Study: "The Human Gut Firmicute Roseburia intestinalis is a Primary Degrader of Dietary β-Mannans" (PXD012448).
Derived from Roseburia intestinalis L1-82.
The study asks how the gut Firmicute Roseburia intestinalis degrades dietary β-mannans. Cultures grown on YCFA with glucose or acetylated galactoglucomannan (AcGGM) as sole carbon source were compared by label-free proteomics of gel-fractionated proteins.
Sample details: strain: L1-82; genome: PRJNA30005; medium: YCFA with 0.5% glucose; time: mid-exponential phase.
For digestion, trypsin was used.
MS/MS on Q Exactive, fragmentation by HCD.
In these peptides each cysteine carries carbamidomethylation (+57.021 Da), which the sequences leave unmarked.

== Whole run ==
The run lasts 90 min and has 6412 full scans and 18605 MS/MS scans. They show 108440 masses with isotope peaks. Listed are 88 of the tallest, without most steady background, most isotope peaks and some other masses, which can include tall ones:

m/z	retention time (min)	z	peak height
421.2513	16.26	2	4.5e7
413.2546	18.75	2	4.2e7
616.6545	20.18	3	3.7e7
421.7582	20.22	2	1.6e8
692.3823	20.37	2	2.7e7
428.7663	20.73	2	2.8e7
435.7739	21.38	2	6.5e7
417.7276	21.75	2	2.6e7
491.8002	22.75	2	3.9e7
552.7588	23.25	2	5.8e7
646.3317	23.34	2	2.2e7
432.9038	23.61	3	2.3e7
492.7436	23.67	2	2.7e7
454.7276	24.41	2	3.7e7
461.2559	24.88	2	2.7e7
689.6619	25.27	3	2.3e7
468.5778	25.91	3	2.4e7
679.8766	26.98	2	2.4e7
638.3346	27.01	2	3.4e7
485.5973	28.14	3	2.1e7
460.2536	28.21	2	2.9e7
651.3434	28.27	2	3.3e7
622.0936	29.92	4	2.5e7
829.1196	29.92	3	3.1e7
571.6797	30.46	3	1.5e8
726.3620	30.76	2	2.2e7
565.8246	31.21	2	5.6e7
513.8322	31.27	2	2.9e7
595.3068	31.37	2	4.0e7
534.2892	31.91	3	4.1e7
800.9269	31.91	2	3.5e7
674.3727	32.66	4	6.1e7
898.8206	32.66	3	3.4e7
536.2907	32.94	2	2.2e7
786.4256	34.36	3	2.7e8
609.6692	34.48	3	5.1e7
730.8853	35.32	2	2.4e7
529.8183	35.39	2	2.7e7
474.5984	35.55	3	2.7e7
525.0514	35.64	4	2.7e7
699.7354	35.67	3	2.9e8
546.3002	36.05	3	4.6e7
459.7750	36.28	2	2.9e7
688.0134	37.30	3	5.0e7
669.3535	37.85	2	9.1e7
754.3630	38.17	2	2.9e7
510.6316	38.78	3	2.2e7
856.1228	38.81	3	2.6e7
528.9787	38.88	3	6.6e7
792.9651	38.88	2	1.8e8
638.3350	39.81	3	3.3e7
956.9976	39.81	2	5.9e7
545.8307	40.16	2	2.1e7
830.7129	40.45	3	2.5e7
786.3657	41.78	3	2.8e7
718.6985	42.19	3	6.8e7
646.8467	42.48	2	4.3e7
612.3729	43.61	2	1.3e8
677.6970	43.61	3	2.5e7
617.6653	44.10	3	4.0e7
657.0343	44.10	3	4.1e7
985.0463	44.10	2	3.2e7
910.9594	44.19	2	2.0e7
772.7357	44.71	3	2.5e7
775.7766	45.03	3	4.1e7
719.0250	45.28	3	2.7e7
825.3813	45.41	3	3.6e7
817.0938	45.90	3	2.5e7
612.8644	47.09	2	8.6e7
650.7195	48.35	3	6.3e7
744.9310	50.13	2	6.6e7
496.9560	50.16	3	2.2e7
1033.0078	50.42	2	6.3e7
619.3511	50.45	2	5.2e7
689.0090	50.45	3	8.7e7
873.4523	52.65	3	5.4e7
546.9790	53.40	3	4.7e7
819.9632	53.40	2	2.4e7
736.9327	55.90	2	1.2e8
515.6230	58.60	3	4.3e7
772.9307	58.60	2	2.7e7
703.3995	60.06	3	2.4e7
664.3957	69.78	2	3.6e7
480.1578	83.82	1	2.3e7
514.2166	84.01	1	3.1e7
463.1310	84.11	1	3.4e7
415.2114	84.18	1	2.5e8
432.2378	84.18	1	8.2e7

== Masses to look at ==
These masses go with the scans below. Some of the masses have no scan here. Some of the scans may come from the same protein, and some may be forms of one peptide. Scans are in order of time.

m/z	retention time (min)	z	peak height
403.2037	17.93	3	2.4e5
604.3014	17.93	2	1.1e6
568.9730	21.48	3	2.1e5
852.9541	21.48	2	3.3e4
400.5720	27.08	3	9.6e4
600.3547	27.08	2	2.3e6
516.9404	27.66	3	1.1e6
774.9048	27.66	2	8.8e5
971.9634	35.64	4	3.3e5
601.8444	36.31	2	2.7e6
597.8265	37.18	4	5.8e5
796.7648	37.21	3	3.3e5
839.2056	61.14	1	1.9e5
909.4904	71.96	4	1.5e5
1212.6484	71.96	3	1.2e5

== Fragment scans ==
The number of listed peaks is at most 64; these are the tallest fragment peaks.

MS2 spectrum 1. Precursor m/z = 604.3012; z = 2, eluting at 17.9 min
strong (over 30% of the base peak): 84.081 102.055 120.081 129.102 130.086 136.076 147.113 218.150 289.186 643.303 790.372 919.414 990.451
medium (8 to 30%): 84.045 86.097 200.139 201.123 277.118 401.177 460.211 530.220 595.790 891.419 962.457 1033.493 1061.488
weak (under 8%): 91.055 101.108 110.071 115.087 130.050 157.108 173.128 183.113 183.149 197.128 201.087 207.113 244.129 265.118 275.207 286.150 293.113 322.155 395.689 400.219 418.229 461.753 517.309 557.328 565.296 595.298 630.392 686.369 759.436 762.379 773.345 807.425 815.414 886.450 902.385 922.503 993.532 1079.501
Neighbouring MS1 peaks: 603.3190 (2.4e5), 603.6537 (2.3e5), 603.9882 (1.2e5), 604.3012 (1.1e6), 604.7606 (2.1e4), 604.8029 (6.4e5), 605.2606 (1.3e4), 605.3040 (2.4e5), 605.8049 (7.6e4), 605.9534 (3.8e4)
Fragment ions:
84.045	E-H2O immonium
84.081	K-NH3 immonium
86.097	L/I immonium
101.108	K immonium
102.055	E immonium
120.081	F immonium
129.102	y1-H2O
130.086	y1-NH3
147.113	y1
200.139	y2-H2O
201.087	internal-EA
201.123	y2-NH3
218.150	y2
277.118	internal-FE
286.150	b2
289.186	y3
322.155	b5^2+
395.689	b6^2+
400.219	y4-H2O
401.177	b3
418.229	y4
460.211	b7^2+
530.220	b4
565.296	y5
595.298	parent-H2O^2+
595.790	parent-NH3^2+
643.303	b5
762.379	a6
773.345	b6-NH3
790.372	b6
807.425	y7
891.419	a7
902.385	b7-NH3
919.414	b7
962.457	a8
990.451	b8
1033.493	a9
1061.488	b9
Putative peptide: REDELFEAAK
Conf.: 0.99

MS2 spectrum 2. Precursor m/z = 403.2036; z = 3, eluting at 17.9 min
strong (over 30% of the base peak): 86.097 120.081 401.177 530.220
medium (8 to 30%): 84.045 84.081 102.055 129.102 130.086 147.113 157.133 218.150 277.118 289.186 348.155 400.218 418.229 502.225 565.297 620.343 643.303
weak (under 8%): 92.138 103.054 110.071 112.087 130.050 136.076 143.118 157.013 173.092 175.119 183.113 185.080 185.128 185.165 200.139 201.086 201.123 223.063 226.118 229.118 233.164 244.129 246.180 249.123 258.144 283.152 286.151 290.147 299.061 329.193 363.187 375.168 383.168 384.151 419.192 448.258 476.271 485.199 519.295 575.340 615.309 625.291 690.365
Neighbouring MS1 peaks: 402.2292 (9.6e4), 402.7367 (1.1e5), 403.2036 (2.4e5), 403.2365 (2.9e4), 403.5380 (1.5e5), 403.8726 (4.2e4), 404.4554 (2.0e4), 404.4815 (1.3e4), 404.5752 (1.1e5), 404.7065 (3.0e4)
The same neutral mass as scan 1, at another charge and at about the same time. The peaks in common include that scan's b3, b4, b5, y1, y2, y3, y4 and y5.
Fragment ions:
84.045	E-H2O immonium
84.081	K-NH3 immonium
86.097	L/I immonium
102.055	E immonium
112.087	R-NH3 immonium
120.081	F immonium
129.102	y1-H2O
130.086	y1-NH3
147.113	y1
173.092	internal-EA-CO
200.139	y2-H2O
201.086	internal-EA
201.123	y2-NH3
218.150	y2
249.123	internal-FE-CO
277.118	internal-FE
283.152	y5^2+
286.151	b2
289.186	y3
348.155	internal-FEA
383.168	b3-H2O
384.151	b3-NH3
400.218	y4-H2O
401.177	b3
418.229	y4
419.192	internal-FEAA
502.225	a4
530.220	b4
565.297	y5
615.309	a5
625.291	b5-H2O
643.303	b5
Putative peptide: REDELFEAAK
Conf.: 0.99

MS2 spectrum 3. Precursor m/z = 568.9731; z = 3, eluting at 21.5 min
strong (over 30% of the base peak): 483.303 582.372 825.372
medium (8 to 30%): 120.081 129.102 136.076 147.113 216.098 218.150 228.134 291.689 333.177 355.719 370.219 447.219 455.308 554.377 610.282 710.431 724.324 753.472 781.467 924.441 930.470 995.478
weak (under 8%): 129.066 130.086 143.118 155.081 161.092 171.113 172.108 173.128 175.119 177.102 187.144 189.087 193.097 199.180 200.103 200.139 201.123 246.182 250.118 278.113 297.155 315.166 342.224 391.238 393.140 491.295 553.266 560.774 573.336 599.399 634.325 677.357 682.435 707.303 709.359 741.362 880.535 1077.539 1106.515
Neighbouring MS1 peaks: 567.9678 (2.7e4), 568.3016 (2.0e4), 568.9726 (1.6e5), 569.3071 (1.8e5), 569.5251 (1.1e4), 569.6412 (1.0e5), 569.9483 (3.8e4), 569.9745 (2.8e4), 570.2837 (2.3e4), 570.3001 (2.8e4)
Fragment ions:
129.102	y1-H2O
130.086	y1-NH3
136.076	Y immonium
143.118	internal-AV-CO
147.113	y1
171.113	internal-AV
172.108	internal-QA-CO
177.102	b4-NH3^2+
200.103	internal-QA
200.139	y2-H2O
201.123	y2-NH3
216.098	internal-TN
218.150	y2
228.134	internal-VQ
250.118	internal-NY-CO
278.113	internal-NY
291.689	b6^2+
315.166	y3-H2O
333.177	y3
342.224	a4
355.719	b7^2+
370.219	b4
391.238	b8^2+
393.140	internal-YND
447.219	y4
455.308	a5
483.303	b5
491.295	b10^2+
553.266	y10-H2O^2+
554.377	a6
582.372	b6
610.282	y5
682.435	a7
707.303	y6-NH3
710.431	b7
724.324	y6
753.472	a8
781.467	b8
825.372	y7
880.535	b9
924.441	y8
995.478	y9
1106.515	y10-NH3
Putative peptide: RAAAIVQAVTNYNDAK
Conf.: 0.99

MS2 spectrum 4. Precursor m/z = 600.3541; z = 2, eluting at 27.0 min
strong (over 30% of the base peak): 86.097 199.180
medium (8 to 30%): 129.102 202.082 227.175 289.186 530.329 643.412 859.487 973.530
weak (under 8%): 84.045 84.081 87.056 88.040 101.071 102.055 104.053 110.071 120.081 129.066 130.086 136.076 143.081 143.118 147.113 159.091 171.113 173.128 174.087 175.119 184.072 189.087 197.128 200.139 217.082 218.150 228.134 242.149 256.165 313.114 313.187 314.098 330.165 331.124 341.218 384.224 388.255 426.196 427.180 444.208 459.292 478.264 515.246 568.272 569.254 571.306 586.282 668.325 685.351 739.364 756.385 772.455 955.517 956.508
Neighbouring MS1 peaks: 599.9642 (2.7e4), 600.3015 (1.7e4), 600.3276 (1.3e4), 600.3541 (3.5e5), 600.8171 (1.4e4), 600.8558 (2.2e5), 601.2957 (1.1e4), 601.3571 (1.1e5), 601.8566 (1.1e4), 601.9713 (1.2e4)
Fragment ions:
84.045	E-H2O immonium
84.081	K-NH3 immonium
86.097	L/I immonium
87.056	N immonium
102.055	E immonium
129.102	y1-H2O
130.086	y1-NH3
143.081	internal-AA
143.118	internal-AV-CO
147.113	y1
171.113	internal-AV
174.087	internal-NS-CO
184.072	internal-NS-H2O
189.087	internal-SE-CO
199.180	a2
200.139	y2-H2O
202.082	internal-NS
217.082	internal-SE
218.150	y2
227.175	b2
228.134	internal-IN
242.149	internal-AAV
256.165	internal-IAA
289.186	y3
313.114	internal-NSE-H2O
313.187	internal-AAVA
330.165	internal-SEI
331.124	internal-NSE
341.218	b3
388.255	y4
444.208	internal-INSE
459.292	y5
478.264	y10-H2O^2+
530.329	y6
643.412	y7
772.455	y8
859.487	y9
955.517	y10-H2O
956.508	y10-NH3
973.530	y10
Putative peptide: LINSEIAAVAAK
Conf.: 0.99

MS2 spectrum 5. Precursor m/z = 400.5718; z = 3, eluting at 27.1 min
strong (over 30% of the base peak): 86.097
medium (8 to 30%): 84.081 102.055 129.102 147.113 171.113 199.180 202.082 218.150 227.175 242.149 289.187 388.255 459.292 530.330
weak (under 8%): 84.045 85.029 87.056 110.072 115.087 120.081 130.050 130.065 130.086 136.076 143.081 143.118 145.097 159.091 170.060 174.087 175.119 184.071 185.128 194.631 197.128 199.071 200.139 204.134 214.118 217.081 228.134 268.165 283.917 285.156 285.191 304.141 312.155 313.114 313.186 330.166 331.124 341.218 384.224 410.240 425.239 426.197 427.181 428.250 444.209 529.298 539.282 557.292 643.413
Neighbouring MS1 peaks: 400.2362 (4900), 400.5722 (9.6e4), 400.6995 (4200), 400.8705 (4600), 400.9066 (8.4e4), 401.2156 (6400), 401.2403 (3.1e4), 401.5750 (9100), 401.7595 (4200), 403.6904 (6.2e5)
The same neutral mass as scan 4, in a different charge state and at about the same time. Shared peaks include that scan's b3, y1, y2, y3, y4, y5, y6 and y7.
Fragment ions:
84.045	E-H2O immonium
84.081	K-NH3 immonium
86.097	L/I immonium
87.056	N immonium
102.055	E immonium
115.087	internal-AA-CO
129.102	y1-H2O
130.086	y1-NH3
143.081	internal-AA
143.118	internal-AV-CO
145.097	y3^2+
147.113	y1
171.113	internal-AV
174.087	internal-NS-CO
184.071	internal-NS-H2O
185.128	internal-IA
194.631	y4^2+
199.071	internal-SE-H2O
199.180	a2
200.139	y2-H2O
202.082	internal-NS
217.081	internal-SE
218.150	y2
227.175	b2
228.134	internal-IN
242.149	internal-AAV
289.187	y3
312.155	internal-SEI-H2O
313.114	internal-NSE-H2O
313.186	internal-AAVA
330.166	internal-SEI
331.124	internal-NSE
341.218	b3
388.255	y4
410.240	b4-H2O
428.250	b4
444.209	internal-INSE
459.292	y5
529.298	a5
530.330	y6
539.282	b5-H2O
557.292	b5
643.413	y7
Putative peptide: LINSEIAAVAAK
Conf.: 0.99

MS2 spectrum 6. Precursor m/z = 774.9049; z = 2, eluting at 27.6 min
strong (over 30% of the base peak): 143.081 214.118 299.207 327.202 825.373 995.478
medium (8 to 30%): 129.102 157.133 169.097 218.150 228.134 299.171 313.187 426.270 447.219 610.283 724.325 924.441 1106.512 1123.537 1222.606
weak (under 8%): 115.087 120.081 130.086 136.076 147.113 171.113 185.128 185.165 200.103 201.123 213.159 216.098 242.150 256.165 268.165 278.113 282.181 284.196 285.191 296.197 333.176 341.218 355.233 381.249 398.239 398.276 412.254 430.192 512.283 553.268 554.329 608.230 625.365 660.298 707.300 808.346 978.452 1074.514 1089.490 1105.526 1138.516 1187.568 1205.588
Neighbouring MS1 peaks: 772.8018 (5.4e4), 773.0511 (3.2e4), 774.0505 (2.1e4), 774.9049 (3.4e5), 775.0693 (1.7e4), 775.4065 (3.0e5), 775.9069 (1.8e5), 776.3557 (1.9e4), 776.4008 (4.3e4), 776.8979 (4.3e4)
Relative to scan 3, this peptide measures about 156.10 Da lighter. The peaks in common include scan 3's y2, y3, y4, y5, y6, y7, y8 and y9. Moved by the same mass: scan 3's b4 to 214.118 (b3 here), b5 to 327.202 (b4 here), b6 to 426.270 (b5 here), b7 to 554.329 (b6 here), b8 to 625.365 (b7 here).
Fragment ions:
115.087	a2
129.102	y1-H2O
130.086	y1-NH3
136.076	Y immonium
143.081	b2
147.113	y1
157.133	internal-AI-CO
171.113	internal-AV
185.128	internal-AI
185.165	internal-IV-CO
200.103	internal-QA
201.123	y2-NH3
213.159	internal-IV
214.118	b3
216.098	internal-TN
218.150	y2
228.134	internal-VQ
256.165	internal-AAI
278.113	internal-NY
284.196	internal-AIV
299.171	internal-VQA
299.207	a4
327.202	b4
333.176	y3
341.218	internal-IVQ
355.233	internal-AAIV
398.239	internal-VQAV
398.276	a5
412.254	internal-AIVQ
426.270	b5
430.192	y4-NH3
447.219	y4
553.268	y10-H2O^2+
554.329	b6
610.283	y5
625.365	b7
707.300	y6-NH3
724.325	y6
808.346	y7-NH3
825.373	y7
924.441	y8
978.452	y9-NH3
995.478	y9
1105.526	y10-H2O
1106.512	y10-NH3
1123.537	y10
1205.588	y11-NH3
1222.606	y11
Putative peptide: AAAIVQAVTNYNDAK
Conf.: 0.99

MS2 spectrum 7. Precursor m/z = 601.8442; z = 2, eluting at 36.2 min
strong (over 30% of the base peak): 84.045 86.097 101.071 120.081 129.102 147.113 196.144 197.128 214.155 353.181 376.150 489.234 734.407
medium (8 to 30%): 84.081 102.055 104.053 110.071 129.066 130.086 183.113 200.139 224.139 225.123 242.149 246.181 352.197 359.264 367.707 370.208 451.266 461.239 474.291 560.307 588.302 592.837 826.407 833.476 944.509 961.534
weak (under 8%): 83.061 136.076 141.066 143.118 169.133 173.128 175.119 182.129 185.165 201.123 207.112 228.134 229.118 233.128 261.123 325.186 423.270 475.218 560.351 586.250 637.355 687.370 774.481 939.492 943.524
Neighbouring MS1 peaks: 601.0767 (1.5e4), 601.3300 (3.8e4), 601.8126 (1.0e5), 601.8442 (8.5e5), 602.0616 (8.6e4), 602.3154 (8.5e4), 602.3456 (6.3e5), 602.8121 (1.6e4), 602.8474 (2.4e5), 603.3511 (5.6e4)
Fragment ions:
84.045	Q-NH3 immonium
84.081	K-NH3 immonium
86.097	L/I immonium
101.071	a1
129.102	y1-H2O
130.086	y1-NH3
136.076	Y immonium
147.113	y1
169.133	internal-VP-CO
197.128	internal-VP
200.139	internal-QV-CO
201.123	internal-DL-CO
214.155	a2
224.139	b2-H2O
225.123	b2-NH3
228.134	internal-QV
229.118	internal-DL
233.128	internal-PY-CO
242.149	b2
246.181	y2
261.123	internal-PY
325.186	internal-QVP
352.197	b3-H2O
353.181	b3-NH3
359.264	y3
367.707	y6^2+
370.208	b3
376.150	internal-PYD
451.266	b4-H2O
474.291	y4
475.218	internal-VPYD
489.234	internal-PYDL
588.302	internal-PYDLV
592.837	parent-H2O^2+
637.355	y5
734.407	y6
826.407	b7-H2O
833.476	y7
939.492	b8-H2O
943.524	y8-H2O
944.509	y8-NH3
961.534	y8
Putative peptide: QLQVPYDLVK
Conf.: 0.99

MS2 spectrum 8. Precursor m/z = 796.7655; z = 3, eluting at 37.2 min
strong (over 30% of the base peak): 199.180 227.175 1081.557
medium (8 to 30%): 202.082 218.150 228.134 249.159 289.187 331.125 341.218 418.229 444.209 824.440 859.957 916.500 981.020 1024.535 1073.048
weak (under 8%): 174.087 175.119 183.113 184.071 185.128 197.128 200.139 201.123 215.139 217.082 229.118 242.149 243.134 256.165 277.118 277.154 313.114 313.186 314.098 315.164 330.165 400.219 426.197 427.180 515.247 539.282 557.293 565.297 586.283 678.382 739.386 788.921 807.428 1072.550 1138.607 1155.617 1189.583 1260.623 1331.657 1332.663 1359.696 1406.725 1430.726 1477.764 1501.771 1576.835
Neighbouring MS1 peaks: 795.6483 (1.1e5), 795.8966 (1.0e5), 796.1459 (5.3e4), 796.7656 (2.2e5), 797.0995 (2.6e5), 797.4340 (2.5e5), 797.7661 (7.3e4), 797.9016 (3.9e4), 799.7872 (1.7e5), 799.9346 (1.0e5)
Relative to scan 2, the neutral mass is about 1180.69 Da heavier. Shared peaks include scan 2's y2, y3, y4 and y5.
Fragment ions:
174.087	internal-NS-CO
184.071	internal-NS-H2O
185.128	internal-IA
199.180	a2
200.139	y2-H2O
201.123	y2-NH3
202.082	internal-NS
215.139	internal-EI-CO
217.082	internal-SE
218.150	y2
227.175	b2
228.134	internal-IN
242.149	internal-AAV
243.134	internal-EI
256.165	internal-IAA
277.118	internal-FE
289.187	y3
313.114	internal-NSE-H2O
313.186	internal-AAVA
315.164	internal-INS
330.165	internal-SEI
331.125	internal-NSE
341.218	b3
400.219	y4-H2O
418.229	y4
444.209	internal-INSE
539.282	b5-H2O
557.293	b5
565.297	y5
678.382	y6
739.386	y13^2+
788.921	y14^2+
807.428	y7
824.440	y15^2+
859.957	y16^2+
916.500	y17^2+
981.020	y18^2+
1024.535	y19^2+
1072.550	y20-H2O^2+
1073.048	y20-NH3^2+
1081.557	y20^2+
1189.583	y10-H2O
1406.725	y12
1477.764	y13
1576.835	y14
Putative peptide: LINSEIAAVAAKREDELFEAAK
Conf.: 0.99

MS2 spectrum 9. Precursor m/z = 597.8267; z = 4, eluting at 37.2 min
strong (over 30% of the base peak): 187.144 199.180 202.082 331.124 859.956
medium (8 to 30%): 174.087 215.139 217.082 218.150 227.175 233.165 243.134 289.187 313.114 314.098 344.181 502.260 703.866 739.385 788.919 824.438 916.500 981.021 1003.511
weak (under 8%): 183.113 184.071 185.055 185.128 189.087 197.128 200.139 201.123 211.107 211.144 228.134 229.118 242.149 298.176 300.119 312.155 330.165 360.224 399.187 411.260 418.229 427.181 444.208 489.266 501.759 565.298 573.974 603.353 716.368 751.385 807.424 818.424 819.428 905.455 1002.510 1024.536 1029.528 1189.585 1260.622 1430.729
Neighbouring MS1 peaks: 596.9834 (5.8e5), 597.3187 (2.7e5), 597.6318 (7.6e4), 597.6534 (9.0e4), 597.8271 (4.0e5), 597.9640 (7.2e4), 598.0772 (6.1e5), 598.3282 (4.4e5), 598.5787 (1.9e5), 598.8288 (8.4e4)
Same neutral mass as scan 8, at another charge and at about the same time. Shared peaks include scan 8's y7, y13^2+, y14^2+, y15^2+, y16^2+, y17^2+, y18^2+ and y19^2+.
Fragment ions:
174.087	internal-NS-CO
184.071	internal-NS-H2O
185.128	internal-IA
189.087	internal-SE-CO
199.180	a2
200.139	y2-H2O
201.123	y2-NH3
202.082	internal-NS
215.139	internal-EI-CO
217.082	internal-SE
218.150	y2
227.175	b2
228.134	internal-IN
242.149	internal-AAV
243.134	internal-EI
289.187	y3
312.155	internal-SEI-H2O
313.114	internal-NSE-H2O
330.165	internal-SEI
331.124	internal-NSE
418.229	y4
444.208	internal-INSE
565.298	y5
703.866	y12^2+
739.385	y13^2+
788.919	y14^2+
807.424	y7
824.438	y15^2+
859.956	y16^2+
916.500	y17^2+
981.021	y18^2+
1024.536	y19^2+
1189.585	y10-H2O
Putative peptide: LINSEIAAVAAKREDELFEAAK
Conf.: 0.99

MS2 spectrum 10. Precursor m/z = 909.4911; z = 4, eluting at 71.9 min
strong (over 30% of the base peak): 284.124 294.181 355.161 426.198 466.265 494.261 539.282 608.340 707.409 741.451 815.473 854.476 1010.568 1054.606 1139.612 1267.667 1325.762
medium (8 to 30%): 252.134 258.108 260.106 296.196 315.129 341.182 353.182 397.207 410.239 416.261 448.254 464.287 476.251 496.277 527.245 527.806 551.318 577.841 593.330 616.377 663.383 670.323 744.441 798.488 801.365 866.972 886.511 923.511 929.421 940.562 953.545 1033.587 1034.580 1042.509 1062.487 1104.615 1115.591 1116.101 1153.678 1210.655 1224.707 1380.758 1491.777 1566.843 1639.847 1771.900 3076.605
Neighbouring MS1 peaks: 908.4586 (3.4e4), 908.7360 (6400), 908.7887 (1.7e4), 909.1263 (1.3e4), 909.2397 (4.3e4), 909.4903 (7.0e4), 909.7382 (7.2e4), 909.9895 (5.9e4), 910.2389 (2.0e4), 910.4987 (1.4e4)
Fragment ions:
258.108	internal-ADA
260.106	internal-MQ
284.124	internal-PAD
294.181	y2
296.196	internal-PVV
315.129	internal-GAEG
341.182	internal-ATPA
355.161	internal-PADA
410.239	internal-PVVN
426.198	internal-PADAA
464.287	y4
527.806	b11^2+
539.282	internal-PADAAL
551.318	y5
608.340	y6
663.383	b14^2+
707.409	y7
798.488	b7
854.476	y8
866.972	b19-H2O^2+
923.511	b20-H2O^2+
940.562	b9
953.545	y9
1010.568	y10
1054.606	b11
1139.612	y11
1153.678	b12
1210.655	y12
1224.707	b13
1267.667	y13
1325.762	b14
1380.758	y14
1491.777	y15-NH3
1639.847	y16
Putative peptide: KLPVVNFAAGGVATPADAALMMQLGAEGVFVGSGIFK isolated at M+1
Conf.: 0.99

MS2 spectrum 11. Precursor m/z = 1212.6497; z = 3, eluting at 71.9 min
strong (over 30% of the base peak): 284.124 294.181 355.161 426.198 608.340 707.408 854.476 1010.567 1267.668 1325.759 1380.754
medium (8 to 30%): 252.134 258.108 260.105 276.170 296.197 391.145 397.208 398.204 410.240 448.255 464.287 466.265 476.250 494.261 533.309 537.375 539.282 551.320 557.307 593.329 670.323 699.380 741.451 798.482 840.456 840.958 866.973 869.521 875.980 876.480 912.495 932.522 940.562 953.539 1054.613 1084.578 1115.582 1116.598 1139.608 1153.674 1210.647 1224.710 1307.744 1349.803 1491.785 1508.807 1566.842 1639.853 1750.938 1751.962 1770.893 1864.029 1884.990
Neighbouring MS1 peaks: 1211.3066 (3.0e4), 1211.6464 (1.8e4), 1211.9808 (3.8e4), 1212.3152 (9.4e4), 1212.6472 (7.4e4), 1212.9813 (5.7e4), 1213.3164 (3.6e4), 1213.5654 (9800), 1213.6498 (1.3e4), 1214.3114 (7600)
Fragment ions:
258.108	internal-ADA
260.105	internal-MQ
276.170	y2-H2O
284.124	internal-PAD
294.181	y2
296.197	internal-PVV
355.161	internal-PADA
391.145	internal-MMQ
410.240	internal-PVVN
426.198	internal-PADAA
464.287	y4
533.309	y5-H2O
537.375	b5
539.282	internal-PADAAL
551.320	y5
557.307	internal-PVVNF
608.340	y6
707.408	y7
798.482	b7
840.456	b18^2+
840.958	b18^2+ iso1
854.476	y8
866.973	b19-H2O^2+
869.521	b8
875.980	b19^2+
876.480	b19^2+ iso1
932.522	b20^2+
940.562	b9
953.539	y9
1010.567	y10
1054.613	b11
1139.608	y11
1153.674	b12
1210.647	y12
1224.710	b13
1267.668	y13
1307.744	b14-H2O
1325.759	b14
1380.754	y14
1491.785	y15-NH3
1508.807	y15
1639.853	y16
1750.938	b19
1770.893	y17
1864.029	b20
Putative peptide: KLPVVNFAAGGVATPADAALMMQLGAEGVFVGSGIFK isolated at M+2
Conf.: 0.99

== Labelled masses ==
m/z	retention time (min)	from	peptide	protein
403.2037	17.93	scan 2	REDELFEAAK	pdxS
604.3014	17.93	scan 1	REDELFEAAK	pdxS
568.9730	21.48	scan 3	RAAAIVQAVTNYNDAK	pdxS
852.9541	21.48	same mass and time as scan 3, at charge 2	RAAAIVQAVTNYNDAK	pdxS
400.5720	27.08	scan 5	LINSEIAAVAAK	pdxS
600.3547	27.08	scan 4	LINSEIAAVAAK	pdxS
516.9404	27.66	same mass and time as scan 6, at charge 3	AAAIVQAVTNYNDAK	pdxS
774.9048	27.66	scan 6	AAAIVQAVTNYNDAK	pdxS
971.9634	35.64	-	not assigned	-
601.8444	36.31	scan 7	QLQVPYDLVK	pdxS
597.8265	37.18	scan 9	LINSEIAAVAAKREDELFEAAK	pdxS
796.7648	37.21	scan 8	LINSEIAAVAAKREDELFEAAK	pdxS
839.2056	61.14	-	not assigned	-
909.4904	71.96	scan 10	KLPVVNFAAGGVATPADAALMMQLGAEGVFVGSGIFK isolated at M+1	pdxS
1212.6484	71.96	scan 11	KLPVVNFAAGGVATPADAALMMQLGAEGVFVGSGIFK isolated at M+2	pdxS

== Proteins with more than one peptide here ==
- Scans 1, 2, 3, 4, 5, 6, 7, 8, 9, 10 and 11: 7 peptides of Pyridoxal 5'-phosphate synthase subunit PdxS (pdxS, C7GBJ9). These scans cover residues 170-201, 208-244 and 251-266 of its 296 residues.